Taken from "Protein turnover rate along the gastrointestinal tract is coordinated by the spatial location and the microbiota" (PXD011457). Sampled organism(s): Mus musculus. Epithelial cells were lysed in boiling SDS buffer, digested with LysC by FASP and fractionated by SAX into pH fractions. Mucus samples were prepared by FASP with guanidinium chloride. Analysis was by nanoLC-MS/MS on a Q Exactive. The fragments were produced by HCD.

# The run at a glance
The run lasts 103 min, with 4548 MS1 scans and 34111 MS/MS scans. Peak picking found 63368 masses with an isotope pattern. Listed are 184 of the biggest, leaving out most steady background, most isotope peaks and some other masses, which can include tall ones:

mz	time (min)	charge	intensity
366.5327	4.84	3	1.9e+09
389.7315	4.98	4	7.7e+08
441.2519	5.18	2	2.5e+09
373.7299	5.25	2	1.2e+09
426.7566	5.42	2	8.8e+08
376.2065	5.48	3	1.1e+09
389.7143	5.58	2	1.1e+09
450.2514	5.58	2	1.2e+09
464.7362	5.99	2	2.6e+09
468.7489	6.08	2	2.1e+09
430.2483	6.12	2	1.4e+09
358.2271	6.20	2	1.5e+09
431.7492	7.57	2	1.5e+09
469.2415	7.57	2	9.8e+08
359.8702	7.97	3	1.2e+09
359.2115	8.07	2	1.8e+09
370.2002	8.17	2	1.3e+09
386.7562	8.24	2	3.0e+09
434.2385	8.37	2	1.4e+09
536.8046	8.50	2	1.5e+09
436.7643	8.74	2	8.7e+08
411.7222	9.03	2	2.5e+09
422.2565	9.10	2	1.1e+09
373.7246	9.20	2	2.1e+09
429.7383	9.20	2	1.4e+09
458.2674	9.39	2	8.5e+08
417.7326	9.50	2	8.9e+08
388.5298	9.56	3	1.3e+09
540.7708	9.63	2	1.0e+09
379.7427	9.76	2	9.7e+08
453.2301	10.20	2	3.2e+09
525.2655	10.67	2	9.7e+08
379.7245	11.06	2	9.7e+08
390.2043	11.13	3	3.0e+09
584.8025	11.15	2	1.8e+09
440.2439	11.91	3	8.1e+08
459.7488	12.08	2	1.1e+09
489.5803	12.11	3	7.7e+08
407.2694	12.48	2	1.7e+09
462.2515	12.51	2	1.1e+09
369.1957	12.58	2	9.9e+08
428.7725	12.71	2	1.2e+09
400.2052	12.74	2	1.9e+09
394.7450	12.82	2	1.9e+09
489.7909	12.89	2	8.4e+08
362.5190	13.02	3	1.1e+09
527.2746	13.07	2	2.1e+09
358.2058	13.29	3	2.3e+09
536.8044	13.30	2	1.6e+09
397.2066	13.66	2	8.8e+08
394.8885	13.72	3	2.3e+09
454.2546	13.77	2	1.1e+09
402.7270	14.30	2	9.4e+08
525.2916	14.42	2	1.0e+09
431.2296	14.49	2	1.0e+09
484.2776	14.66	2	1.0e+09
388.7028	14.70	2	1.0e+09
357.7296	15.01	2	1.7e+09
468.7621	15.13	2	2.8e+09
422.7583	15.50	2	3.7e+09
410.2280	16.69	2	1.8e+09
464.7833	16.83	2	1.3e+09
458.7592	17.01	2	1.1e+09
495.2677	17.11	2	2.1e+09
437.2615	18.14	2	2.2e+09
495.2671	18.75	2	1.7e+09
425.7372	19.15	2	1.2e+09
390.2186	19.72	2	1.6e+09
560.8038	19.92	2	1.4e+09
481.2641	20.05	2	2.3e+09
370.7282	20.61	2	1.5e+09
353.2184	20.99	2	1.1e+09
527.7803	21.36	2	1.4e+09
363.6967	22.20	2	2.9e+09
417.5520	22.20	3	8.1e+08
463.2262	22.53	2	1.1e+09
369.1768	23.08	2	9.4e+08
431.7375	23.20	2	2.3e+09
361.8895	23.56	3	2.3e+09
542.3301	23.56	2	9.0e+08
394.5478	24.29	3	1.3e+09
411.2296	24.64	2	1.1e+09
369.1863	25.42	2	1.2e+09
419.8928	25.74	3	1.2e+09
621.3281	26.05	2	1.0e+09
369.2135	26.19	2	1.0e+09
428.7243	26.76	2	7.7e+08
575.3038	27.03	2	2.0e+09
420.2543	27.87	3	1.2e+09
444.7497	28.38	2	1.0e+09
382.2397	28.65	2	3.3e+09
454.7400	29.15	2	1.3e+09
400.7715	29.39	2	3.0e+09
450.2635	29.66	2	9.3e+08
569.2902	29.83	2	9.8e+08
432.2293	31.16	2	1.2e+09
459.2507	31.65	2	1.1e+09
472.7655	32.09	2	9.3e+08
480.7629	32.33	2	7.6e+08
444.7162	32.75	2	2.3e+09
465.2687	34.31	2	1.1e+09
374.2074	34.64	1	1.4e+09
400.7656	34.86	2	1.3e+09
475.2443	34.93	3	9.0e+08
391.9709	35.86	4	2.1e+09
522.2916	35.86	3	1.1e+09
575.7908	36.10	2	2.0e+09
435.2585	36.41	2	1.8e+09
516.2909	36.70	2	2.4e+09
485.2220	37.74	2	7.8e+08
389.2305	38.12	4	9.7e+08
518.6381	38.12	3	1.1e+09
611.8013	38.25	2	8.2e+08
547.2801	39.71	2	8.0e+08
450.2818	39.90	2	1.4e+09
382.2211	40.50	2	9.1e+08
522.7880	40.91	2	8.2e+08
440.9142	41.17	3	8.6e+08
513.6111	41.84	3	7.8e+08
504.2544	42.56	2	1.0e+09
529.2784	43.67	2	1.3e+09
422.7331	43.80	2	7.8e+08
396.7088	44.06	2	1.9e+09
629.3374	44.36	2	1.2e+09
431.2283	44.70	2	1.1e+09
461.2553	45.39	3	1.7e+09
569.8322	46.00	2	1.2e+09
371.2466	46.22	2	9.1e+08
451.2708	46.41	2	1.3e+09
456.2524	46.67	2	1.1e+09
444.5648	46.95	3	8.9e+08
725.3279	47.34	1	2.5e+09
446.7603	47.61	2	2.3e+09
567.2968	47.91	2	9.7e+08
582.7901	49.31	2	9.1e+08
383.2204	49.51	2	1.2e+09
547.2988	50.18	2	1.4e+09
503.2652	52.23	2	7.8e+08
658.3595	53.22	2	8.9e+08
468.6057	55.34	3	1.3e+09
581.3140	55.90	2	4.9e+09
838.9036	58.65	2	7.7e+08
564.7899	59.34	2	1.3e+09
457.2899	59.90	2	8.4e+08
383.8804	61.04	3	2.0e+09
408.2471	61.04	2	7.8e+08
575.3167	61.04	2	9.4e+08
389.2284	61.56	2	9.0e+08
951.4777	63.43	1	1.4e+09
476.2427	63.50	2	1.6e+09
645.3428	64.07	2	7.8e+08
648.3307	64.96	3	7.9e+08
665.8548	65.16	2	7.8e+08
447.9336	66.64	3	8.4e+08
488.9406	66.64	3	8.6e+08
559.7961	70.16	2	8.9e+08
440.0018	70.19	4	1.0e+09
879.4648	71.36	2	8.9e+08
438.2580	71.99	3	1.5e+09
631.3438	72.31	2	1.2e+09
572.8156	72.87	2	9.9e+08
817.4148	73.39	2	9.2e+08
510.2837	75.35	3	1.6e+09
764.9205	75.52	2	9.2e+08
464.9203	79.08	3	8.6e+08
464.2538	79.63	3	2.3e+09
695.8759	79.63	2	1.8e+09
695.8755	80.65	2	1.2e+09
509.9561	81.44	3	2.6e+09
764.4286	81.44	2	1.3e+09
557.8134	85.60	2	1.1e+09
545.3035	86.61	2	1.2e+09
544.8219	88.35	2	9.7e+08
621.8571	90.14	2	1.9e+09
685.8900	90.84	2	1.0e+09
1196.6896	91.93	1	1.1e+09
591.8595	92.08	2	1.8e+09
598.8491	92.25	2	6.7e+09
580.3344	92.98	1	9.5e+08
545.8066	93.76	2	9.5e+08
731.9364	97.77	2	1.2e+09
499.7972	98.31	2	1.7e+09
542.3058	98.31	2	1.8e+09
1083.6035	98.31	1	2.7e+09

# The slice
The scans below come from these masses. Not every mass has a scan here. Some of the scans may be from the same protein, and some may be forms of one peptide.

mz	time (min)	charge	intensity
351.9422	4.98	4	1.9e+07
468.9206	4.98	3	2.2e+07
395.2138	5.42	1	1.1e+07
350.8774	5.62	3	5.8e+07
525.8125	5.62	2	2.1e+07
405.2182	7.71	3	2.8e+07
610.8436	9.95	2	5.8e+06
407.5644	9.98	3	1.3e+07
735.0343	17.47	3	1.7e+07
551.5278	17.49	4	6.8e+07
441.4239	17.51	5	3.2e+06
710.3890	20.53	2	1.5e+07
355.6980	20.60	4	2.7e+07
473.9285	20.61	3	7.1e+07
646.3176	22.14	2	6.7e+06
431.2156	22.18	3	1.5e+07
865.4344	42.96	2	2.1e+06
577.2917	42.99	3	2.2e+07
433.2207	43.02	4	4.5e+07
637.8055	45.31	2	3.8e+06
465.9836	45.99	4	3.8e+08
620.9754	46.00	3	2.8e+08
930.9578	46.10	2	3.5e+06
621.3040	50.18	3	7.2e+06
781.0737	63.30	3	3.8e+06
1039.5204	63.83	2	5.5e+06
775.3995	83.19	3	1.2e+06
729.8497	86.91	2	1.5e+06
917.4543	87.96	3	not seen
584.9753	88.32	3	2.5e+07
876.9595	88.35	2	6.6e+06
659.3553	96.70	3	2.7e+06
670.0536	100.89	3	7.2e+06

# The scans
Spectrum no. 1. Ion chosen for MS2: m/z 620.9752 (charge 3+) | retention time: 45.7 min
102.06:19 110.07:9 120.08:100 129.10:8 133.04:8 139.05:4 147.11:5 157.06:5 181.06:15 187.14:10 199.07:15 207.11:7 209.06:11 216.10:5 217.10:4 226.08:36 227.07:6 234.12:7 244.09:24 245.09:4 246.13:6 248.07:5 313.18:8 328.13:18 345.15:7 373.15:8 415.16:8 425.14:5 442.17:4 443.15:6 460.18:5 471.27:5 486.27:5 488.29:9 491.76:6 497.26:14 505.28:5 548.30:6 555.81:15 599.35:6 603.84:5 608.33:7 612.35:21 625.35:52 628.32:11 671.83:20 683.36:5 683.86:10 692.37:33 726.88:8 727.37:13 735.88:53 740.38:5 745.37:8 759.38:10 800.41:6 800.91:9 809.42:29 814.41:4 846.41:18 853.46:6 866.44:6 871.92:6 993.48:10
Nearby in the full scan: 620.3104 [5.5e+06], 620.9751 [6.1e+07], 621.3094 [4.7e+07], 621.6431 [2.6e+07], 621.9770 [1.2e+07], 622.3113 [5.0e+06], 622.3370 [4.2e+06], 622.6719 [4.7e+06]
Explained peaks: 147.11 [y1] | 488.29 [y4] | 625.35 [y5] | 313.18 [y5^2] | 740.38 [y6] | 853.46 [y7] | 505.28 [y8^2] | 555.81 [y9^2] | 612.35 [y10^2] | 692.37 [y11^2] | 735.88 [y12^2] | 809.42 [y13^2] | 866.44 [y14^2] | 244.09 [b2] | 129.10 [y1-H2O] | 471.27 [y4-NH3] | 608.33 [y5-NH3] | 603.84 [y10-NH3^2] | 683.36 [y11-H2O^2] | 683.86 [y11-NH3^2] | 726.88 [y12-H2O^2] | 727.37 [y12-NH3^2] | 800.41 [y13-H2O^2] | 800.91 [y13-NH3^2] | 226.08 [b2-H2O] | 227.07 [b2-NH3] | 373.15 [b3-H2O] | 460.18 [b4-H2O] | 102.06 [a1] | 216.10 [a2] | 248.07 [int. SC[Carbamidomethyl]] | 486.27 [int. TRLD] | 110.07 [imm. H] | 120.08 [imm. F] | 133.04 [imm. C(cam)]
Ranking:
1. ENFSC[Carbamidomethyl]LTRLDHNRAK (confidence 99%)

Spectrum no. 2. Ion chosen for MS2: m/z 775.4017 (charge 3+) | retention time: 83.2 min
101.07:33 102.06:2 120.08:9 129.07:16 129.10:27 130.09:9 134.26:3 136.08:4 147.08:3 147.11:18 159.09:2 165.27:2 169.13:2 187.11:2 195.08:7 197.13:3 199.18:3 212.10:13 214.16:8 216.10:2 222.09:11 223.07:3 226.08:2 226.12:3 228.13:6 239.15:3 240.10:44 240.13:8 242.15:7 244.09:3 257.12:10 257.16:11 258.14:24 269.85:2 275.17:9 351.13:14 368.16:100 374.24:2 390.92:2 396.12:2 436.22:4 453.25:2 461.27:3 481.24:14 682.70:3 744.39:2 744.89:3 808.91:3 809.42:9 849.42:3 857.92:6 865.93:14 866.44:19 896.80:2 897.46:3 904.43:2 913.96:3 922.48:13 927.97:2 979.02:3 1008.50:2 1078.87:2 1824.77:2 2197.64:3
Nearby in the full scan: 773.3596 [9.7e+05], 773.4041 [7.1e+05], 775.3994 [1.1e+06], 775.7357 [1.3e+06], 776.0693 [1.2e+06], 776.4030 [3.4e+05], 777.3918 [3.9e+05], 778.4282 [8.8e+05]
Explained peaks: 147.11 [y1] | 275.17 [y2] | 374.24 [y3] | 461.27 [y4] | 744.39 [y12^2] | 808.91 [y13^2] | 865.93 [y14^2] | 922.48 [y15^2] | 979.02 [y16^2] | 240.10 [b2] | 368.16 [b3] | 481.24 [b4] | 129.10 [y1-H2O] | 130.09 [y1-NH3] | 257.16 [y2-H2O] | 258.14 [y2-NH3] | 913.96 [y15-NH3^2] | 222.09 [b2-H2O] | 223.07 [b2-NH3] | 351.13 [b3-NH3] | 212.10 [a2] | 453.25 [a4] | 187.11 [int. SV] | 214.16 [int. QL-CO] | 216.10 [int. NE-CO] | 226.08 [int. NE-H2O] | 228.13 [int. LN] | 242.15 [int. QL] | 244.09 [int. NE] | 257.12 [int. QQ] | 101.07 [imm. Q] | 102.06 [imm. E] | 744.89 [y12^2 13C] | 866.44 [y14^2 13C]
Ranking:
1. [Gln->pyro-Glu]-QQQLLNEENLRKQEESVQK (confidence 99%)

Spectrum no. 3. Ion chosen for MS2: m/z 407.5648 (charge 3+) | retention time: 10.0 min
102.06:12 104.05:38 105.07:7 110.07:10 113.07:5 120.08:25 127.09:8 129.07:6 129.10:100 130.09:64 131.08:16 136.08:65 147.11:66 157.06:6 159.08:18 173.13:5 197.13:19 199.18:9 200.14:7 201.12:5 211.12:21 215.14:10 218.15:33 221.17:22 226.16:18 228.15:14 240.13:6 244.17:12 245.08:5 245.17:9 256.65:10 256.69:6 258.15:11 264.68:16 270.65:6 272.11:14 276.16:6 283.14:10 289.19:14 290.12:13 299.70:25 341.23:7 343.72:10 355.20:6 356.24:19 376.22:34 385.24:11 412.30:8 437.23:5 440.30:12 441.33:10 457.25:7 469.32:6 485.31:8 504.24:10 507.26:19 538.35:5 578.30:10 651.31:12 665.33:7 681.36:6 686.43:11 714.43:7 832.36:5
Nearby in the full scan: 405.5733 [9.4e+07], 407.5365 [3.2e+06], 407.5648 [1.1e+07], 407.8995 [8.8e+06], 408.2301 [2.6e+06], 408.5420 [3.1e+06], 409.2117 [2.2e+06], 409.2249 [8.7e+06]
Explained peaks: 147.11 [y1] | 218.15 [y2] | 289.19 [y3] | 376.22 [y4] | 507.26 [y5] | 578.30 [y6] | 665.33 [y7] | 228.15 [b2] | 356.24 [b3] | 469.32 [b4] | 714.43 [b7] | 129.10 [y1-H2O] | 130.09 [y1-NH3] | 200.14 [y2-H2O] | 201.12 [y2-NH3] | 211.12 [b2-NH3] | 226.16 [b4-H2O^2] | 538.35 [b5-H2O] | 441.33 [a4] | 686.43 [a7] | 272.11 [int. SAM-H2O] | 290.12 [int. SAM] | 104.05 [imm. M]
Ranking:
1. ARKLSSAMSAAK (confidence 99%)

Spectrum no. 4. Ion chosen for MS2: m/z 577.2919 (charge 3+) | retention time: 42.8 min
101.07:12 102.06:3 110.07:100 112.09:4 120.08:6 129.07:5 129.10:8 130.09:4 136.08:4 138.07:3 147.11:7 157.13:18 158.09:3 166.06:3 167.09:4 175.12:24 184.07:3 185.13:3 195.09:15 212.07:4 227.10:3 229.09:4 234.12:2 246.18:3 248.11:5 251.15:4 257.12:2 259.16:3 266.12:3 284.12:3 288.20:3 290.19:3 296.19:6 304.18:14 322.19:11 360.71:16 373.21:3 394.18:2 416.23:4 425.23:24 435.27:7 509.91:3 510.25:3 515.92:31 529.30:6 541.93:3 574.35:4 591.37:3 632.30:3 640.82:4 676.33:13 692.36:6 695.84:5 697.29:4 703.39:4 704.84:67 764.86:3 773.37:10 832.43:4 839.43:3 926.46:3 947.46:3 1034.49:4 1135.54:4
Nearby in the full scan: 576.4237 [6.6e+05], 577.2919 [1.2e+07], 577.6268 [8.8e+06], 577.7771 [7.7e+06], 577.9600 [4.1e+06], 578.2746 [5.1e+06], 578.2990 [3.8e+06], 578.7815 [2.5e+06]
Explained peaks: 175.12 [y1] | 288.20 [y2] | 435.27 [y3] | 591.37 [y4] | 296.19 [y4^2] | 360.71 [y5^2] | 425.23 [y6^2] | 640.82 [y10^2] | 676.33 [y11^2] | 704.84 [y12^2] | 773.37 [y13^2] | 515.92 [y13^3] | 185.13 [b2] | 322.19 [b3] | 158.09 [y1-NH3] | 574.35 [y4-NH3] | 703.39 [y5-NH3] | 832.43 [y6-NH3] | 416.23 [y6-H2O^2] | 947.46 [y7-NH3] | 1034.49 [y8-NH3] | 1135.54 [y9-NH3] | 632.30 [y10-NH3^2] | 695.84 [y12-H2O^2] | 764.86 [y13-NH3^2] | 304.18 [b3-H2O] | 157.13 [a2] | 129.07 [int. GA] | 167.09 [int. HG-CO] | 195.09 [int. HG] | 251.15 [int. LH] | 257.12 [int. GAQ] | 266.12 [int. HGA] | 394.18 [int. HGAQ] | 101.07 [imm. Q] | 102.06 [imm. E] | 110.07 [imm. H] | 112.09 [imm. R-NH3] | 120.08 [imm. F]
Ranking:
1. ALHGAQTSDEERFLR (confidence 99%)
Apparently also in the isolation window: NNSFYGPEVK/2 at m/z 577.78, with 147.11 [y1] | 229.09 [b2] | 246.18 [y2] | 529.30 [y5] | 692.36 [y6] | 839.43 [y7] | 926.46 [y8]

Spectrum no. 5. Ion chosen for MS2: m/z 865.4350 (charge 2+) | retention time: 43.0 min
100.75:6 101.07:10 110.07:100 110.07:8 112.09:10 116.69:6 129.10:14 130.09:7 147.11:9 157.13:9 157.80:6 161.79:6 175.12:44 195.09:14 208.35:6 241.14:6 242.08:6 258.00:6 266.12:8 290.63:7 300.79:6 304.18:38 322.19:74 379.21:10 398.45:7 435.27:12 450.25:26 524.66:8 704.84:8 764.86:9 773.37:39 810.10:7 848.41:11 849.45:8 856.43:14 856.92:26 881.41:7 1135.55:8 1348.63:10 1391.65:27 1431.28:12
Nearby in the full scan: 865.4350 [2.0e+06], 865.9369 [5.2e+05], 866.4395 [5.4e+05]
The same neutral mass as scan 4, at another charge and at about the same time. The peaks in common include scan 4's b3, y1, y3, y12^2 and y13^2.
Explained peaks: 175.12 [y1] | 435.27 [y3] | 849.45 [y6] | 704.84 [y12^2] | 773.37 [y13^2] | 322.19 [b3] | 379.21 [b4] | 450.25 [b5] | 881.41 [b9] | 1135.55 [y9-NH3] | 1391.65 [y12-NH3] | 764.86 [y13-NH3^2] | 304.18 [b3-H2O] | 157.13 [a2] | 856.43 [precursor-H2O^2] | 856.92 [precursor-NH3^2] | 195.09 [int. HG] | 266.12 [int. HGA] | 101.07 [imm. Q] | 110.07 [imm. H] | 112.09 [imm. R-NH3]
Ranking:
1. ALHGAQTSDEERFLR (confidence 99%)

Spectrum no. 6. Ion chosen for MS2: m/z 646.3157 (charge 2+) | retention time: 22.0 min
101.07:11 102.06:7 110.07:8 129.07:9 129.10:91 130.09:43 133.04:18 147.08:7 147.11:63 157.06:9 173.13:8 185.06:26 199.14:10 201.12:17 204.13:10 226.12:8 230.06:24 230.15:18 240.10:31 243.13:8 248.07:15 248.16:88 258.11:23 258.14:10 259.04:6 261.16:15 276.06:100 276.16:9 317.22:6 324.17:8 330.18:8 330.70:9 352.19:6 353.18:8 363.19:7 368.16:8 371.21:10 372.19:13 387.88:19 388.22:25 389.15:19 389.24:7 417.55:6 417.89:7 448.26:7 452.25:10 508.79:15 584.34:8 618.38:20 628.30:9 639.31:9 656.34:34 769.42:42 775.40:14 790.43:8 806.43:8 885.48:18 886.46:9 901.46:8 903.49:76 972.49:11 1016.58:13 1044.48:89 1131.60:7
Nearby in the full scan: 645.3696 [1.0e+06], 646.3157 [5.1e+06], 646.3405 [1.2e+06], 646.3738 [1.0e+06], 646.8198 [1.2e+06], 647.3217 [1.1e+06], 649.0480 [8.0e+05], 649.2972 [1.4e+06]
Explained peaks: 147.11 [y1] | 248.16 [y2] | 363.19 [y3] | 806.43 [y7] | 903.49 [y8] | 452.25 [y8^2] | 1016.58 [y9] | 508.79 [y9^2] | 1131.60 [y10] | 276.06 [b2] | 389.15 [b3] | 1044.48 [b9] | 129.10 [y1-H2O] | 130.09 [y1-NH3] | 230.15 [y2-H2O] | 885.48 [y8-H2O] | 886.46 [y8-NH3] | 133.04 [a1] | 248.07 [a2] | 173.13 [int. TV-CO] | 201.12 [int. TV] | 656.34 [int. PSRTVD]
Ranking:
1. C[Carbamidomethyl]DLPSRTVDTK (confidence 90%)

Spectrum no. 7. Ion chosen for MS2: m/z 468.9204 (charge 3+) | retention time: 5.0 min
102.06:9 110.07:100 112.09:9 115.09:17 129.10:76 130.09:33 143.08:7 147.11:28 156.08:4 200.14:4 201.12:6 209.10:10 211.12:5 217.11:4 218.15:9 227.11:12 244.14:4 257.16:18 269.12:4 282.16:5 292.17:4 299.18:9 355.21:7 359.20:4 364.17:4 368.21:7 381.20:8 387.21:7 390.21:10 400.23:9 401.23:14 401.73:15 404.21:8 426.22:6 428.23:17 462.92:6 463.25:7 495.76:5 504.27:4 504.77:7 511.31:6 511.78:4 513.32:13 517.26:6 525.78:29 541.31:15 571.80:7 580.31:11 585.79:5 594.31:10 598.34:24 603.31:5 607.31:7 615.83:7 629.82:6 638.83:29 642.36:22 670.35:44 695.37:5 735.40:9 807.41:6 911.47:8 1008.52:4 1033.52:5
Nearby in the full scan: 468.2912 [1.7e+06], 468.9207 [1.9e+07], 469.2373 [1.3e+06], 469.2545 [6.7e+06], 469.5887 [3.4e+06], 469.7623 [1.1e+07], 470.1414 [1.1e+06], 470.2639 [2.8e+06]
Explained peaks: 147.11 [y1] | 218.15 [y2] | 355.21 [y3] | 511.31 [y4] | 598.34 [y5] | 735.40 [y6] | 368.21 [y6^2] | 143.08 [b2] | 299.18 [b3] | 428.23 [b4] | 541.31 [b5] | 670.35 [b6] | 807.41 [b7] | 404.21 [b7^2] | 525.78 [b9^2] | 594.31 [b10^2] | 629.82 [b11^2] | 129.10 [y1-H2O] | 130.09 [y1-NH3] | 200.14 [y2-H2O] | 201.12 [y2-NH3] | 359.20 [y6-H2O^2] | 282.16 [b3-NH3] | 1033.52 [b9-NH3] | 517.26 [b9-NH3^2] | 585.79 [b10-NH3^2] | 115.09 [a2] | 400.23 [a4] | 513.32 [a5] | 642.36 [a6] | 462.92 [precursor-H2O^3] | 463.25 [precursor-NH3^3] | 209.10 [int. HA] | 244.14 [int. SR] | 381.20 [int. HSR] | 102.06 [imm. E] | 110.07 [imm. H] | 112.09 [imm. R-NH3]
Ranking:
1. AARELEHSRHAK (confidence 99%)

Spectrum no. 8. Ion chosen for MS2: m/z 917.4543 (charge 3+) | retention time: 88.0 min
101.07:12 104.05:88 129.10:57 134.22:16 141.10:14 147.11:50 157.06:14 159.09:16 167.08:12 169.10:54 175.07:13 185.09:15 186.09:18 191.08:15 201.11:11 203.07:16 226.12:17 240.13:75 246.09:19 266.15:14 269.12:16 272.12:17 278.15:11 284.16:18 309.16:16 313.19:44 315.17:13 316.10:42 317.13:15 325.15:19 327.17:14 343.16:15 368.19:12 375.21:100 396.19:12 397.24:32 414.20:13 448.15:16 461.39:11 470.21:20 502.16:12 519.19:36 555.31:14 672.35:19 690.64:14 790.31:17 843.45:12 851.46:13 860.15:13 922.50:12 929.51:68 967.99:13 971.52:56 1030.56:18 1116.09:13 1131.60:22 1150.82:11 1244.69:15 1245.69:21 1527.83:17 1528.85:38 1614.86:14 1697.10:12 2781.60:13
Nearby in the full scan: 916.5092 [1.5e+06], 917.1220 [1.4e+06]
Explained peaks: 147.11 [y1] | 278.15 [y2] | 375.21 [y3] | 929.51 [y8] | 1030.56 [y9] | 1131.60 [y10] | 1244.69 [y11] | 1527.83 [y14] | 1614.86 [y15] | 851.46 [y16^2] | 922.50 [y18^2] | 203.07 [b2] | 448.15 [b4] | 519.19 [b5] | 129.10 [y1-H2O] | 316.10 [b3-H2O] | 502.16 [b5-NH3] | 790.31 [b8-H2O] | 175.07 [a2] | 240.13 [int. PAA] | 266.15 [int. PSV-H2O] | 272.12 [int. SSP] | 284.16 [int. PSV] | 313.19 [int. PSK] | 317.13 [int. MNA] | 327.17 [int. PAAS] | 343.16 [int. ASSP] | 397.24 [int. PSVL] | 414.20 [int. PAASS] | 555.31 [int. PSKIE] | 104.05 [imm. M] | 1245.69 [y11 13C]
Ranking:
1. DSMNATSTPAASSPSVLTTPSKIEPMK with an M+2 precursor (confidence 99%)

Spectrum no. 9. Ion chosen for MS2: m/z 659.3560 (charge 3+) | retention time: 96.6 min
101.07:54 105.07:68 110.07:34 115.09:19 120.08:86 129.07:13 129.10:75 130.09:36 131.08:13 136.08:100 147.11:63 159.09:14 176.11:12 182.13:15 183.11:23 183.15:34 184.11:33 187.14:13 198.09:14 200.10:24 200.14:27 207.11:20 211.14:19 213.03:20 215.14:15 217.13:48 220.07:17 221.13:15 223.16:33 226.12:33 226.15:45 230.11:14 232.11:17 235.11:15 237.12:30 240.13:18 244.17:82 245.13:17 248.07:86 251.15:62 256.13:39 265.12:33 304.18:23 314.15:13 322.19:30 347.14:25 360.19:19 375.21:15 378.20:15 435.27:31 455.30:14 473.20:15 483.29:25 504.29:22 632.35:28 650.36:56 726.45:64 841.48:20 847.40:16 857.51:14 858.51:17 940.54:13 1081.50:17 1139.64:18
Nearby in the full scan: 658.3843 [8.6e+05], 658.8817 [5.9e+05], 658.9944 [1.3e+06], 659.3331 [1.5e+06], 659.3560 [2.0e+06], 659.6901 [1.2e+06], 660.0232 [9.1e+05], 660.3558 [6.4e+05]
Explained peaks: 147.11 [y1] | 244.17 [y2] | 726.45 [y7] | 841.48 [y8] | 940.54 [y9] | 1139.64 [y11] | 248.07 [b2] | 347.14 [b3] | 129.10 [y1-H2O] | 130.09 [y1-NH3] | 226.15 [y2-H2O] | 483.29 [y5-H2O] | 220.07 [a2] | 360.19 [int. ITY-H2O] | 378.20 [int. ITY] | 101.07 [imm. Q] | 136.08 [imm. Y]
Ranking:
1. SC[Carbamidomethyl]VITYLAQVDPKGSLPK (confidence 99%)
Apparently also in the isolation window: HLALSQPFSFTQQDMPK/3 at m/z 659.00, with 251.15 [b2] | 322.19 [b3] | 375.21 [y3] | 435.27 [b4] | 650.36 [b6] | 847.40 [y7] | 1081.50 [y9]

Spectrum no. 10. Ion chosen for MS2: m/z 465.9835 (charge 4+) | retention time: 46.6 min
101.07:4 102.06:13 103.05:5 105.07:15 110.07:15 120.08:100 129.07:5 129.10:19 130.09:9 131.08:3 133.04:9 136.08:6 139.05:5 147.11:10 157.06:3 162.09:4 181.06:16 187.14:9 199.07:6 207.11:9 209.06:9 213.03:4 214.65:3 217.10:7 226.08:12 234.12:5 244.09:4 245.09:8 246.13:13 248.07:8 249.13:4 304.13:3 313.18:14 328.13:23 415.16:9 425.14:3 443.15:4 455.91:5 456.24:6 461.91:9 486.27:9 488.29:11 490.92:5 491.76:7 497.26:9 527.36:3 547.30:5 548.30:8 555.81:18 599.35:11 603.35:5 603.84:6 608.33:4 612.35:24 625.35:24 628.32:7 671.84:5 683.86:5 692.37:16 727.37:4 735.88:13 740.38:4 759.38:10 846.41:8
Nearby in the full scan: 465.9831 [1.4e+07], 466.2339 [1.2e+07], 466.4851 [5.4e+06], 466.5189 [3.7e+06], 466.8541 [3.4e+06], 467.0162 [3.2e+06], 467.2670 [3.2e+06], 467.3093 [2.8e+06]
The same neutral mass as scan 1, in a different charge state. Recurring here: scan 1's y4, y5, y5^2, y6, y9^2, y10^2, y11^2 and y12^2.
Explained peaks: 147.11 [y1] | 488.29 [y4] | 625.35 [y5] | 313.18 [y5^2] | 740.38 [y6] | 555.81 [y9^2] | 612.35 [y10^2] | 692.37 [y11^2] | 461.91 [y11^3] | 735.88 [y12^2] | 490.92 [y12^3] | 244.09 [b2] | 129.10 [y1-H2O] | 130.09 [y1-NH3] | 608.33 [y5-NH3] | 547.30 [y9-NH3^2] | 603.35 [y10-H2O^2] | 603.84 [y10-NH3^2] | 683.86 [y11-NH3^2] | 727.37 [y12-NH3^2] | 226.08 [b2-H2O] | 102.06 [a1] | 248.07 [int. SC[Carbamidomethyl]] | 486.27 [int. TRLD] | 110.07 [imm. H] | 120.08 [imm. F] | 133.04 [imm. C(cam)]
Ranking:
1. ENFSC[Carbamidomethyl]LTRLDHNRAK (confidence 99%)

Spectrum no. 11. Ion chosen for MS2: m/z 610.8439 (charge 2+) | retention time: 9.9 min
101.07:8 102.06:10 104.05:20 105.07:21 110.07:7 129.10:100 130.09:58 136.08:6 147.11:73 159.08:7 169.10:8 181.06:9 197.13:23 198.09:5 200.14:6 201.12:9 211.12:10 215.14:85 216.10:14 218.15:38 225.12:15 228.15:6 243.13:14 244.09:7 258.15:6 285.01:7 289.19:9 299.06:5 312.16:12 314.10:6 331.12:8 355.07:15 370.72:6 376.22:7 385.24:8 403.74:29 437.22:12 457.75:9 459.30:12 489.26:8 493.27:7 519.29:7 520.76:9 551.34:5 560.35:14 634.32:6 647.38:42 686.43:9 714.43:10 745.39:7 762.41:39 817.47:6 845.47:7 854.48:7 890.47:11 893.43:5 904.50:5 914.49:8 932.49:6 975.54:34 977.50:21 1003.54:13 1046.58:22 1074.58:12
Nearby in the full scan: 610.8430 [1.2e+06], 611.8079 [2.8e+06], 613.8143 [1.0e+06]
Same neutral mass as scan 3, in a different charge state and at about the same time. Recurring here: scan 3's b2, b7, y1, y2, y3 and y4.
Explained peaks: 147.11 [y1] | 218.15 [y2] | 289.19 [y3] | 376.22 [y4] | 228.15 [b2] | 714.43 [b7] | 845.47 [b8] | 932.49 [b9] | 1003.54 [b10] | 1074.58 [b11] | 129.10 [y1-H2O] | 130.09 [y1-NH3] | 200.14 [y2-H2O] | 201.12 [y2-NH3] | 211.12 [b2-NH3] | 914.49 [b9-H2O] | 457.75 [b9-H2O^2] | 493.27 [b10-H2O^2] | 686.43 [a7] | 817.47 [a8] | 904.50 [a9] | 975.54 [a10] | 1046.58 [a11] | 104.05 [imm. M]
Ranking:
1. ARKLSSAMSAAK (confidence 99%)
Apparently also in the isolation window: ELSQDSTGRVK/2 at m/z 610.32, with 243.13 [b2] | 459.30 [y4] | 560.35 [y5] | 647.38 [y6] | 762.41 [y7] | 890.47 [y8] | 977.50 [y9]

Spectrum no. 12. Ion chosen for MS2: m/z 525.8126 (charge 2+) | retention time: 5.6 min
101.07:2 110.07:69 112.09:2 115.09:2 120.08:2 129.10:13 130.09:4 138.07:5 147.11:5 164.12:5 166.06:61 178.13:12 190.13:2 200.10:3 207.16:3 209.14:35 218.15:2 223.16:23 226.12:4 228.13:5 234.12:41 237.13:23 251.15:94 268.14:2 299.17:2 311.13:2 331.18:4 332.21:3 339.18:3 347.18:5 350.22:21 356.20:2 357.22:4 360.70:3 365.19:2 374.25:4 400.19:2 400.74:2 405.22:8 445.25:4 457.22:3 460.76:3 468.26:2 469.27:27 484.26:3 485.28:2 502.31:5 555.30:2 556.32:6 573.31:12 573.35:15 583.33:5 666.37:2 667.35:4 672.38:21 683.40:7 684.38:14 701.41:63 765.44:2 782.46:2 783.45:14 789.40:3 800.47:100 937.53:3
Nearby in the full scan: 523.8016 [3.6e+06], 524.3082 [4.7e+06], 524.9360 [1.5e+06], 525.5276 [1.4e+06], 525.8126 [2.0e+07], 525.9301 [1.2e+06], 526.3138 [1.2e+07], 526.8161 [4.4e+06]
Explained peaks: 147.11 [y1] | 218.15 [y2] | 374.25 [y3] | 502.31 [y4] | 573.35 [y5] | 701.41 [y6] | 800.47 [y7] | 400.74 [y7^2] | 937.53 [y8] | 469.27 [y8^2] | 251.15 [b2] | 350.22 [b3] | 129.10 [y1-H2O] | 130.09 [y1-NH3] | 357.22 [y3-NH3] | 485.28 [y4-NH3] | 556.32 [y5-NH3] | 684.38 [y6-NH3] | 783.45 [y7-NH3] | 460.76 [y8-NH3^2] | 332.21 [b3-H2O] | 223.16 [a2] | 200.10 [int. QA] | 209.14 [int. HV-CO] | 228.13 [int. VQ] | 237.13 [int. HV] | 299.17 [int. VQA] | 356.20 [int. AQR] | 365.19 [int. HVQ] | 484.26 [int. QAQR] | 101.07 [imm. Q] | 110.07 [imm. H] | 112.09 [imm. R-NH3]
Ranking:
1. IHVQAQRAK (confidence 99%)

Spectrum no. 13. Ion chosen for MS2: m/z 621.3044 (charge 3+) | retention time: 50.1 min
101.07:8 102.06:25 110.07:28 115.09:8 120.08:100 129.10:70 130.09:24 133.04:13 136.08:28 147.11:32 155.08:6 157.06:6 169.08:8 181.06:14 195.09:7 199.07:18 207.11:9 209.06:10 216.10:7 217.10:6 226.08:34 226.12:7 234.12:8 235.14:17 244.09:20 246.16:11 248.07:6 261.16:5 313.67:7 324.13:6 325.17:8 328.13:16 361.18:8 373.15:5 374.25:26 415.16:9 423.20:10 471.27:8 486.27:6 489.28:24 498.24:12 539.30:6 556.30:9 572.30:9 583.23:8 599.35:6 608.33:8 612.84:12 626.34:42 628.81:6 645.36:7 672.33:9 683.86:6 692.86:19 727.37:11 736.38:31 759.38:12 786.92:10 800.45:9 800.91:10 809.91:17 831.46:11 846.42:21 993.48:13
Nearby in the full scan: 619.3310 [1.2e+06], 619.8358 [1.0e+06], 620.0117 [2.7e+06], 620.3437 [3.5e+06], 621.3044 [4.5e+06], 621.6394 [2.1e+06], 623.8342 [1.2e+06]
Compared with scan 10, the neutral mass is about 0.99 Da heavier. The peaks in common include that scan's b2 and y1. Shifted by that mass, divided by the ion's charge: scan 10's y4 to 489.28, y5 to 626.34, y5^2 to 313.67, y9^2 to 556.30, y10^2 to 612.84.
Explained peaks: 147.11 [y1] | 374.25 [y3] | 489.28 [y4] | 626.34 [y5] | 313.67 [y5^2] | 556.30 [y9^2] | 612.84 [y10^2] | 692.86 [y11^2] | 736.38 [y12^2] | 809.91 [y13^2] | 244.09 [b2] | 129.10 [y1-H2O] | 130.09 [y1-NH3] | 471.27 [y4-H2O] | 683.86 [y11-H2O^2] | 727.37 [y12-H2O^2] | 800.91 [y13-H2O^2] | 226.08 [b2-H2O] | 373.15 [b3-H2O] | 102.06 [a1] | 216.10 [a2] | 248.07 [int. SC[Carbamidomethyl]] | 486.27 [int. TRLD] | 110.07 [imm. H] | 120.08 [imm. F] | 133.04 [imm. C(cam)]
Ranking:
1. ENFSC[Carbamidomethyl]LTRLDHN[Deamidated]RAK (confidence 99%)

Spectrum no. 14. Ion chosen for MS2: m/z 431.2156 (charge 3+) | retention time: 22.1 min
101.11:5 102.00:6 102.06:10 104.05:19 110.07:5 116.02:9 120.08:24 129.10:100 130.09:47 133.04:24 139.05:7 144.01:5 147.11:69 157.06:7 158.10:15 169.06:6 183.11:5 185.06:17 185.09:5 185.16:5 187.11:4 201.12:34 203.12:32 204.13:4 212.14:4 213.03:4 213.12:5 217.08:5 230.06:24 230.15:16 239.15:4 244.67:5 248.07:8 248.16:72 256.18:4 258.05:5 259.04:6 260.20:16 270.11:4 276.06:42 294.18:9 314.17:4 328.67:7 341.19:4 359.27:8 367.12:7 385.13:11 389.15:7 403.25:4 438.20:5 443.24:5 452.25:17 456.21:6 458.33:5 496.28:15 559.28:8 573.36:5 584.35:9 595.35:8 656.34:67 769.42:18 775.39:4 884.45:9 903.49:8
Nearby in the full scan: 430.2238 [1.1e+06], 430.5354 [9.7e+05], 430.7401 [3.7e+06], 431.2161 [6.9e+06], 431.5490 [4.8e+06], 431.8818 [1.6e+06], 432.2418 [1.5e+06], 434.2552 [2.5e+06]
The same neutral mass as scan 6, at another charge and at about the same time. Shared peaks include scan 6's b2, b3, y1, y2, y8 and y8^2.
Explained peaks: 147.11 [y1] | 248.16 [y2] | 903.49 [y8] | 452.25 [y8^2] | 276.06 [b2] | 389.15 [b3] | 129.10 [y1-H2O] | 130.09 [y1-NH3] | 230.15 [y2-H2O] | 443.24 [y8-H2O^2] | 258.05 [b2-H2O] | 133.04 [a1] | 248.07 [a2] | 341.19 [int. PSR] | 656.34 [int. PSRTVD] | 101.11 [imm. K]
Ranking:
1. C[Carbamidomethyl]DLPSRTVDTK (confidence 90%)

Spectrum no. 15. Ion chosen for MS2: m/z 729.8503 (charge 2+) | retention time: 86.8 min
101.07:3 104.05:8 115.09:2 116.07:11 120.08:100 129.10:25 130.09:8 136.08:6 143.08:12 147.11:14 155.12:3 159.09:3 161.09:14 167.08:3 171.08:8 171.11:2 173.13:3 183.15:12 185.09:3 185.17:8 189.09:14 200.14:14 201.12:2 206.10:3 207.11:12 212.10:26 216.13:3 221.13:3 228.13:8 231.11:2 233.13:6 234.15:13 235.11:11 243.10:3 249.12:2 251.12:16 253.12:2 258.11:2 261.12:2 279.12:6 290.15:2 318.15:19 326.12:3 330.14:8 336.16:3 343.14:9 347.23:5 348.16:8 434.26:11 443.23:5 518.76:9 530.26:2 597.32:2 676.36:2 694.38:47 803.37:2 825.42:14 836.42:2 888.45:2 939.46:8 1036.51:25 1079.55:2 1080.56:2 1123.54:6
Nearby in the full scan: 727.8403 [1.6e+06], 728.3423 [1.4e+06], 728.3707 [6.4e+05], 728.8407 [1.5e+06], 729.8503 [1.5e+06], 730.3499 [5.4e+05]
Explained peaks: 147.11 [y1] | 234.15 [y2] | 347.23 [y3] | 434.26 [y4] | 597.32 [y5] | 694.38 [y6] | 825.42 [y7] | 939.46 [y8] | 1036.51 [y9] | 518.76 [y9^2] | 1123.54 [y10] | 189.09 [b2] | 336.16 [b3] | 129.10 [y1-H2O] | 130.09 [y1-NH3] | 216.13 [y2-H2O] | 676.36 [y6-H2O] | 171.08 [b2-H2O] | 318.15 [b3-H2O] | 161.09 [a2] | 167.08 [int. SP-H2O] | 173.13 [int. SL-CO] | 185.09 [int. SP] | 201.12 [int. SL] | 207.11 [int. FS-CO] | 212.10 [int. PN] | 221.13 [int. TF-CO] | 231.11 [int. TF-H2O] | 233.13 [int. PY-CO] | 235.11 [int. FS] | 249.12 [int. TF] | 261.12 [int. PY] | 330.14 [int. PYS-H2O] | 343.14 [int. PNM] | 348.16 [int. PYS] | 104.05 [imm. M] | 120.08 [imm. F] | 136.08 [imm. Y]
Ranking:
1. STFSPNMPYSLSK (confidence 99%)

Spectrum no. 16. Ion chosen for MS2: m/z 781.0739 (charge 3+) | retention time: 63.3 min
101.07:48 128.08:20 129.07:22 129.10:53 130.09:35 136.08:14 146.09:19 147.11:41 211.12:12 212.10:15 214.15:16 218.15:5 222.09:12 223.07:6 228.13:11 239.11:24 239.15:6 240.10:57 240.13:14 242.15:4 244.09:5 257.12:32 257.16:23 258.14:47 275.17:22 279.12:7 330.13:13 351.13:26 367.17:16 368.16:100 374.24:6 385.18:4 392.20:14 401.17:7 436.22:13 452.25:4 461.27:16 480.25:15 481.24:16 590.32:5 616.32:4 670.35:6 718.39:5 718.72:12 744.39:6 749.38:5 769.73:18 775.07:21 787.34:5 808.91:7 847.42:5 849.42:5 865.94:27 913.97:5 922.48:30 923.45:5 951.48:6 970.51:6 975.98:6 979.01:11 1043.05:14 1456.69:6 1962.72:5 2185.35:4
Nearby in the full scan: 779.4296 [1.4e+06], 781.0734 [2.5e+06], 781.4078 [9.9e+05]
Compared with scan 2, the neutral mass is about 17.02 Da heavier. Recurring here: scan 2's y2, y3, y4, y12^2, y13^2, y14^2, y15^2 and y16^2. Shifted by that mass: scan 2's b3 to 385.18.
Explained peaks: 147.11 [y1] | 275.17 [y2] | 374.24 [y3] | 461.27 [y4] | 590.32 [y5] | 847.42 [y7] | 744.39 [y12^2] | 808.91 [y13^2] | 865.94 [y14^2] | 922.48 [y15^2] | 979.01 [y16^2] | 1043.05 [y17^2] | 257.12 [b2] | 385.18 [b3] | 129.10 [y1-H2O] | 130.09 [y1-NH3] | 257.16 [y2-H2O] | 258.14 [y2-NH3] | 913.97 [y15-NH3^2] | 970.51 [y16-NH3^2] | 239.11 [b2-H2O] | 240.10 [b2-NH3] | 367.17 [b3-H2O] | 368.16 [b3-NH3] | 480.25 [b4-H2O] | 481.24 [b4-NH3] | 975.98 [b16-NH3^2] | 101.07 [a1] | 775.07 [precursor-H2O^3] | 214.15 [int. QL-CO] | 228.13 [int. LN] | 242.15 [int. QL] | 244.09 [int. NE]
Ranking:
1. QQQLLNEENLRKQEESVQK (confidence 99%)

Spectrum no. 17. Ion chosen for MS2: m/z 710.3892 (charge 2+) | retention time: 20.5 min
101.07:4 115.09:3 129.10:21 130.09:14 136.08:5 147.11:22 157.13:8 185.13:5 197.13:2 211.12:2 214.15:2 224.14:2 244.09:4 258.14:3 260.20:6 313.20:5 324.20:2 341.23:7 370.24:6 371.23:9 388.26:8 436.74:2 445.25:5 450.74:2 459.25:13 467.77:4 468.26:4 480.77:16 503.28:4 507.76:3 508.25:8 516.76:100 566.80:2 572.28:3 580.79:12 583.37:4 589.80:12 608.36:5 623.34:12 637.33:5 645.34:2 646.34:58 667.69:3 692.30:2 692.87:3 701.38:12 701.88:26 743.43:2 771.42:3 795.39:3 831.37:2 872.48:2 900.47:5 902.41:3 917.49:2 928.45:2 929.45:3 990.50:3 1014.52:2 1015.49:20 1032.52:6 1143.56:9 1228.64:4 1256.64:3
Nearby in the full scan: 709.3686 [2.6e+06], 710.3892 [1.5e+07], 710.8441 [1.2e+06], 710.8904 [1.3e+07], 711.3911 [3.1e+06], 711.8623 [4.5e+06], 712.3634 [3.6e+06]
Explained peaks: 147.11 [y1] | 260.20 [y2] | 388.26 [y3] | 503.28 [y4] | 795.39 [y6] | 185.13 [b2] | 341.23 [b3] | 313.20 [b5^2] | 917.49 [b7] | 459.25 [b7^2] | 1032.52 [b8] | 516.76 [b8^2] | 580.79 [b9^2] | 637.33 [b10^2] | 129.10 [y1-H2O] | 130.09 [y1-NH3] | 370.24 [y3-H2O] | 371.23 [y3-NH3] | 645.34 [y10-NH3^2] | 324.20 [b3-NH3] | 608.36 [b5-NH3] | 771.42 [b6-NH3] | 900.47 [b7-NH3] | 450.74 [b7-NH3^2] | 1015.49 [b8-NH3] | 507.76 [b8-H2O^2] | 508.25 [b8-NH3^2] | 1143.56 [b9-NH3] | 572.28 [b9-NH3^2] | 1256.64 [b10-NH3] | 157.13 [a2] | 701.38 [precursor-H2O^2] | 701.88 [precursor-NH3^2] | 244.09 [int. DQ] | 101.07 [imm. Q] | 136.08 [imm. Y]
Ranking:
1. LARQRYEDQLK (confidence 99%)

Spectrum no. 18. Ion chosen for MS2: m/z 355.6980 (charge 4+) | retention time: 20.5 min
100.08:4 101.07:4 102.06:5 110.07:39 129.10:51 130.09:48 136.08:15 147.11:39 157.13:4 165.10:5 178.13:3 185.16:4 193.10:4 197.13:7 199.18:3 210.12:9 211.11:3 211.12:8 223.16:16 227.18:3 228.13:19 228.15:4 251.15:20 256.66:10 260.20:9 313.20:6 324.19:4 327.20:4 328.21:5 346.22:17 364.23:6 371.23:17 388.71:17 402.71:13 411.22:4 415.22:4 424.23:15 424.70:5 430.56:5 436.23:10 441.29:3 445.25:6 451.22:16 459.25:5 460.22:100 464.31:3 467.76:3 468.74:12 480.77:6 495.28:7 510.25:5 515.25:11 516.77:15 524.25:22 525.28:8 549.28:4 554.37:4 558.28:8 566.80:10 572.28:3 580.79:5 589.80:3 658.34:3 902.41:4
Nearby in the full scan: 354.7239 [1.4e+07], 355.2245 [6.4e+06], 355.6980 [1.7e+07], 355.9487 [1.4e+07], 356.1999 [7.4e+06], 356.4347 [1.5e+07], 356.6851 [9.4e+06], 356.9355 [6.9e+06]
Same neutral mass as scan 17, at another charge and at about the same time. Recurring here: that scan's b5^2, b7^2, b8^2, b9^2, y1 and y2.
Explained peaks: 147.11 [y1] | 260.20 [y2] | 436.23 [y10^3] | 313.20 [b5^2] | 459.25 [b7^2] | 516.77 [b8^2] | 580.79 [b9^2] | 129.10 [y1-H2O] | 130.09 [y1-NH3] | 371.23 [y3-NH3] | 572.28 [b9-NH3^2] | 157.13 [a2] | 101.07 [imm. Q] | 102.06 [imm. E] | 136.08 [imm. Y]
Ranking:
1. LARQRYEDQLK (confidence 99%)

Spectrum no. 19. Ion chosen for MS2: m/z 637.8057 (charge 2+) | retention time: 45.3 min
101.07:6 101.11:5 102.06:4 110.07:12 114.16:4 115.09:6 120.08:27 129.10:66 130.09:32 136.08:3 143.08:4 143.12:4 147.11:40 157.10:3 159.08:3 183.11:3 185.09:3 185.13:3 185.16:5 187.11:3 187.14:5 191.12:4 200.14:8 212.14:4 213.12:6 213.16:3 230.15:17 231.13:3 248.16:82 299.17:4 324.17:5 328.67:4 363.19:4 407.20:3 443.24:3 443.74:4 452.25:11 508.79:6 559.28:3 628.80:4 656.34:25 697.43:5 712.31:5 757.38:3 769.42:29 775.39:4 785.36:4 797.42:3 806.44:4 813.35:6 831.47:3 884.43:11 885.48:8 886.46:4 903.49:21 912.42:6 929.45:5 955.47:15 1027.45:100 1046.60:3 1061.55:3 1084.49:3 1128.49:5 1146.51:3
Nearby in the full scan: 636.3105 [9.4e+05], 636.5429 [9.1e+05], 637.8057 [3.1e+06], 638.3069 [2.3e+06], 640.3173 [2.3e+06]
Against scan 6, this peptide measures about 17.02 Da lighter. Shared peaks include that scan's y1, y2, y3, y7, y8, y8^2 and y9^2. Moved by the same mass: scan 6's b9 to 1027.45.
Explained peaks: 147.11 [y1] | 248.16 [y2] | 363.19 [y3] | 806.44 [y7] | 903.49 [y8] | 452.25 [y8^2] | 508.79 [y9^2] | 712.31 [b6] | 813.35 [b7] | 912.42 [b8] | 1027.45 [b9] | 1128.49 [b10] | 129.10 [y1-H2O] | 130.09 [y1-NH3] | 230.15 [y2-H2O] | 231.13 [y2-NH3] | 885.48 [y8-H2O] | 886.46 [y8-NH3] | 443.24 [y8-H2O^2] | 443.74 [y8-NH3^2] | 785.36 [a7] | 884.43 [a8] | 628.80 [precursor-H2O^2] | 157.10 [int. PS-CO] | 185.09 [int. PS] | 656.34 [int. PSRTVD] | 101.11 [imm. K]
Ranking:
1. C[Pyro-carbamidomethyl]DLPSRTVDTK (confidence 75%)

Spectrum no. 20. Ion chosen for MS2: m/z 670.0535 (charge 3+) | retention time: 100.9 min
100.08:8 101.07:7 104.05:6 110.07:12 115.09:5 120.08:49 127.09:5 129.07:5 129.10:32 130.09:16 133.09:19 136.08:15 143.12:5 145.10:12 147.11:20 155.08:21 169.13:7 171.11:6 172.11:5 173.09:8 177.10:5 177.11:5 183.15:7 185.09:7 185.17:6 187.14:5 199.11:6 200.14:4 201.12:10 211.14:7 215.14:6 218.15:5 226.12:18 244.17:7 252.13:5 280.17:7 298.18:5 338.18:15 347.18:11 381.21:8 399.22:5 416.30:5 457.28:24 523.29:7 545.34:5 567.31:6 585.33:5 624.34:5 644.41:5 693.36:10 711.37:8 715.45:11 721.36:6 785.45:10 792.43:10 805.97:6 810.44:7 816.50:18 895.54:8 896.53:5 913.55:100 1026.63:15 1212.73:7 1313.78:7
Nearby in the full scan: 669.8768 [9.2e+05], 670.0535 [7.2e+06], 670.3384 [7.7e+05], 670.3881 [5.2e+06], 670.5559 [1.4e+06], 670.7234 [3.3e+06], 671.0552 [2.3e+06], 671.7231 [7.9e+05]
Explained peaks: 147.11 [y1] | 416.30 [y3] | 545.34 [y4] | 644.41 [y5] | 715.45 [y6] | 816.50 [y7] | 913.55 [y8] | 457.28 [y8^2] | 1026.63 [y9] | 1212.73 [y11] | 1313.78 [y12] | 805.97 [y15^2] | 173.09 [b2] | 129.10 [y1-H2O] | 130.09 [y1-NH3] | 200.14 [y3-NH3^2] | 895.54 [y8-H2O] | 896.53 [y8-NH3] | 155.08 [b2-H2O] | 252.13 [b3-H2O] | 145.10 [a2] | 101.07 [int. GA-CO] | 129.07 [int. GA] | 143.12 [int. AV-CO] | 171.11 [int. AV] | 183.15 [int. IP-CO] | 185.09 [int. PS] | 187.14 [int. LT-CO] | 199.11 [int. TP] | 201.12 [int. SL] | 211.14 [int. IP] | 215.14 [int. LT] | 226.12 [int. PGA] | 280.17 [int. PSL-H2O] | 298.18 [int. PSL] | 399.22 [int. PSLT] | 523.29 [int. PGAPSL] | 585.33 [int. PSLTSV]
Ranking:
1. ATPGAPSLTSVIPTAVERLK (confidence 99%)

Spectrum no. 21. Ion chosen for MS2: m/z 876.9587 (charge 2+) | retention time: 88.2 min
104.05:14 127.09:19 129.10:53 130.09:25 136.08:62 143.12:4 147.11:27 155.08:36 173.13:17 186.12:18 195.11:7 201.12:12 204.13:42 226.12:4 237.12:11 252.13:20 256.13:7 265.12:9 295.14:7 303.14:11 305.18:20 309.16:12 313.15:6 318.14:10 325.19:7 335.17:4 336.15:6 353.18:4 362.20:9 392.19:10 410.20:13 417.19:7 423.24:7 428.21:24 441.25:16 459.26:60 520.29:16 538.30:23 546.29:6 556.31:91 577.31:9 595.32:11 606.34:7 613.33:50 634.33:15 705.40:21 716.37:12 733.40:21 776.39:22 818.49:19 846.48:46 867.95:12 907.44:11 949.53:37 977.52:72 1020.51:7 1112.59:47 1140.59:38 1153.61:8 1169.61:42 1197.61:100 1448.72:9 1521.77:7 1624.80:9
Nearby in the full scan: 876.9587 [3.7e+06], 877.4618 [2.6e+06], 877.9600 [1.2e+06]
Explained peaks: 147.11 [y1] | 204.13 [y2] | 305.18 [y3] | 362.20 [y4] | 459.26 [y5] | 556.31 [y6] | 613.33 [y7] | 776.39 [y8] | 907.44 [y9] | 1020.51 [y10] | 201.12 [b2] | 520.29 [b4] | 634.33 [b5] | 733.40 [b6] | 846.48 [b7] | 977.52 [b8] | 1140.59 [b9] | 1197.61 [b10] | 1448.72 [b13] | 129.10 [y1-H2O] | 130.09 [y1-NH3] | 186.12 [y2-H2O] | 441.25 [y5-H2O] | 538.30 [y6-H2O] | 595.32 [y7-H2O] | 716.37 [b6-NH3] | 173.13 [a2] | 606.34 [a5] | 705.40 [a6] | 818.49 [a7] | 949.53 [a8] | 1112.59 [a9] | 1169.61 [a10] | 867.95 [precursor-H2O^2] | 127.09 [int. GP-CO] | 155.08 [int. GP] | 195.11 [int. PP] | 252.13 [int. GPP] | 256.13 [int. PGT] | 309.16 [int. GPPG] | 313.15 [int. PGTG] | 318.14 [int. YGP] | 353.18 [int. PPGT] | 410.20 [int. PPGTG] | 104.05 [imm. M] | 136.08 [imm. Y]
Ranking:
1. SLYRNVLMYGPPGTGK (confidence 99%)

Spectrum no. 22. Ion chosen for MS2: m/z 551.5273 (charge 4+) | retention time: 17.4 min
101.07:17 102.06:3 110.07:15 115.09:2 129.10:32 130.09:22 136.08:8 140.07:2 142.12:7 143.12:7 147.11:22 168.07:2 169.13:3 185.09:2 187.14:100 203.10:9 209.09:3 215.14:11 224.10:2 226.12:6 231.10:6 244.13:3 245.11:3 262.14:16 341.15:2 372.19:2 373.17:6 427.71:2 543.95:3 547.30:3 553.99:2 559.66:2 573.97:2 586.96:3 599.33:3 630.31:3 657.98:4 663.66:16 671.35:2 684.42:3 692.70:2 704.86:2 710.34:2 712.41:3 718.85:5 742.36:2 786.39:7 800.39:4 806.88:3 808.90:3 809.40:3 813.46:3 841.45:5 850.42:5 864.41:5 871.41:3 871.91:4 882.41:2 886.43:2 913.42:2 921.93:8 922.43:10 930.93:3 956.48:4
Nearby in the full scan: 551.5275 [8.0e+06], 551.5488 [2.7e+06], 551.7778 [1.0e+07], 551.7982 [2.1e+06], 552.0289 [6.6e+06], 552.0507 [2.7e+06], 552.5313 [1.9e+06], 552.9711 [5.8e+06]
Explained peaks: 147.11 [y1] | 262.14 [y2] | 543.95 [y13^3] | 586.96 [y14^3] | 663.66 [y16^3] | 215.14 [b2] | 129.10 [y1-H2O] | 130.09 [y1-NH3] | 244.13 [y2-H2O] | 245.11 [y2-NH3] | 372.19 [y3-H2O] | 373.17 [y3-NH3] | 187.14 [a2] | 203.10 [int. TE-CO] | 231.10 [int. TE] | 101.07 [imm. Q] | 102.06 [imm. E] | 110.07 [imm. H] | 136.08 [imm. Y]
Ranking:
1. TLTEETRQHQARAQYQDK (confidence 90%)

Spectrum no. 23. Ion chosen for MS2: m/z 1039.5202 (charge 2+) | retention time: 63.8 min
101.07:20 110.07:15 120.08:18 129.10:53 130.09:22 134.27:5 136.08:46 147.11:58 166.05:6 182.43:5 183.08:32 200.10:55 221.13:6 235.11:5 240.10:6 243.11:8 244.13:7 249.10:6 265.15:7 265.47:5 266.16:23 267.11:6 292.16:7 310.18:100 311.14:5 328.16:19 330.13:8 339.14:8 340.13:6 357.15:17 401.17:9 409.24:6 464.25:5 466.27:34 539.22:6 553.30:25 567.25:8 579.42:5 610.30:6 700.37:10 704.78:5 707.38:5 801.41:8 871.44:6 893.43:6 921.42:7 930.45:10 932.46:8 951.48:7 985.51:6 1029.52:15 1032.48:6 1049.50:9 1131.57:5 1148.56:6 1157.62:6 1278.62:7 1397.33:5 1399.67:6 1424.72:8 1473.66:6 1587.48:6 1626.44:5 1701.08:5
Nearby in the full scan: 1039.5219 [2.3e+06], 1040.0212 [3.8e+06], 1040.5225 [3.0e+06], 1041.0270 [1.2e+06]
Explained peaks: 147.11 [y1] | 310.18 [y2] | 409.24 [y3] | 466.27 [y4] | 553.30 [y5] | 700.37 [y6] | 801.41 [y7] | 930.45 [y8] | 1029.52 [y9] | 1157.62 [y10] | 200.10 [b2] | 328.16 [b3] | 921.42 [b8] | 1049.50 [b9] | 129.10 [y1-H2O] | 130.09 [y1-NH3] | 292.16 [y2-H2O] | 183.08 [b2-NH3] | 311.14 [b3-NH3] | 539.22 [b5-NH3] | 1032.48 [b9-NH3] | 1131.57 [b10-NH3] | 893.43 [a8] | 235.11 [int. FS] | 243.11 [int. QN] | 244.13 [int. SGV] | 249.10 [int. EH-H2O] | 266.16 [int. HK] | 267.11 [int. EH] | 357.15 [int. QNN] | 101.07 [imm. Q] | 110.07 [imm. H] | 120.08 [imm. F] | 136.08 [imm. Y]
Ranking:
1. AQQNNVEHKVETFSGVYK (confidence 99%)

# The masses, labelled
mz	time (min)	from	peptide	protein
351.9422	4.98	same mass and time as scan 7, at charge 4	AARELEHSRHAK	Atad3a
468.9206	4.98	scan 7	AARELEHSRHAK	Atad3a
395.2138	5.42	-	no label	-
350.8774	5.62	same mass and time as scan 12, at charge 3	IHVQAQRAK	Slirp
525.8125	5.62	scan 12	IHVQAQRAK	Slirp
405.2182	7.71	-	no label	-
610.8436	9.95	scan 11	ARKLSSAMSAAK	Mdh1
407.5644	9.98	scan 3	ARKLSSAMSAAK	Mdh1
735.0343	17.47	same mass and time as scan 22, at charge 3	TLTEETRQHQARAQYQDK	Atad3a
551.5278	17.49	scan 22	TLTEETRQHQARAQYQDK	Atad3a
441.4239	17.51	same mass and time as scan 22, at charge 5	TLTEETRQHQARAQYQDK	Atad3a
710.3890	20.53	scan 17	LARQRYEDQLK	Atad3a
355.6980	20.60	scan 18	LARQRYEDQLK	Atad3a
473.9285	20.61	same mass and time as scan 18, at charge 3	LARQRYEDQLK	Atad3a
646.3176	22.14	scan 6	C[Carbamidomethyl]DLPSRTVDTK	Kras
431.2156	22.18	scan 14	C[Carbamidomethyl]DLPSRTVDTK	Kras
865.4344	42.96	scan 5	ALHGAQTSDEERFLR	Slirp
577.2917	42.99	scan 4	ALHGAQTSDEERFLR	Slirp
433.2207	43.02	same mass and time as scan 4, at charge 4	ALHGAQTSDEERFLR	Slirp
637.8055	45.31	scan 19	C[Pyro-carbamidomethyl]DLPSRTVDTK (uncertain)	Kras, if the peptide is right
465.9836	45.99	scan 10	ENFSC[Carbamidomethyl]LTRLDHNRAK	Mdh1
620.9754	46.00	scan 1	ENFSC[Carbamidomethyl]LTRLDHNRAK	Mdh1
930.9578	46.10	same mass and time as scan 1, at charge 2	ENFSC[Carbamidomethyl]LTRLDHNRAK	Mdh1
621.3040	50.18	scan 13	ENFSC[Carbamidomethyl]LTRLDHN[Deamidated]RAK	Mdh1
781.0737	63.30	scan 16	QQQLLNEENLRKQEESVQK	Atad3a
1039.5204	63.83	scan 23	AQQNNVEHKVETFSGVYK	Rps7
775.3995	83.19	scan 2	[Gln->pyro-Glu]-QQQLLNEENLRKQEESVQK	Atad3a
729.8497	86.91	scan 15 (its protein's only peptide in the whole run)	STFSPNMPYSLSK	Arid4a (rests on one peptide)
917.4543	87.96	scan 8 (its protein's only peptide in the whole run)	DSMNATSTPAASSPSVLTTPSKIEPMK with an M+2 precursor	Hira (rests on one peptide)
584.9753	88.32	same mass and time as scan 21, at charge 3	SLYRNVLMYGPPGTGK	Atad3a
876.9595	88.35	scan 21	SLYRNVLMYGPPGTGK	Atad3a
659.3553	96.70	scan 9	SC[Carbamidomethyl]VITYLAQVDPKGSLPK	Stard10
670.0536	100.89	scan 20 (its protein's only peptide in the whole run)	ATPGAPSLTSVIPTAVERLK	Hira (rests on one peptide)

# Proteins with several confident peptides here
- Scans 1, 3, 10, 11 and 13: 2 peptides of Malate dehydrogenase, cytoplasmic (Mdh1, P14152). These scans cover residues 150-164 and 237-248 of its 334 residues.
- Scans 2, 7, 16, 17, 18, 21 and 22: 5 peptides of ATPase family AAA domain-containing protein 3A (Atad3a, Q925I1). These scans cover residues 60-71, 117-164 and 342-357 of its 591 residues.
- Scans 4, 5 and 12: 2 peptides of SRA stem-loop-interacting RNA-binding protein, mitochondrial (Slirp, Q9D8T7). These scans cover residues 89-112 of its 112 residues.
- Scans 8 and 20: 2 peptides of Protein HIRA (Hira, Q61666). These scans cover residues 536-562 and 574-593 of its 1015 residues.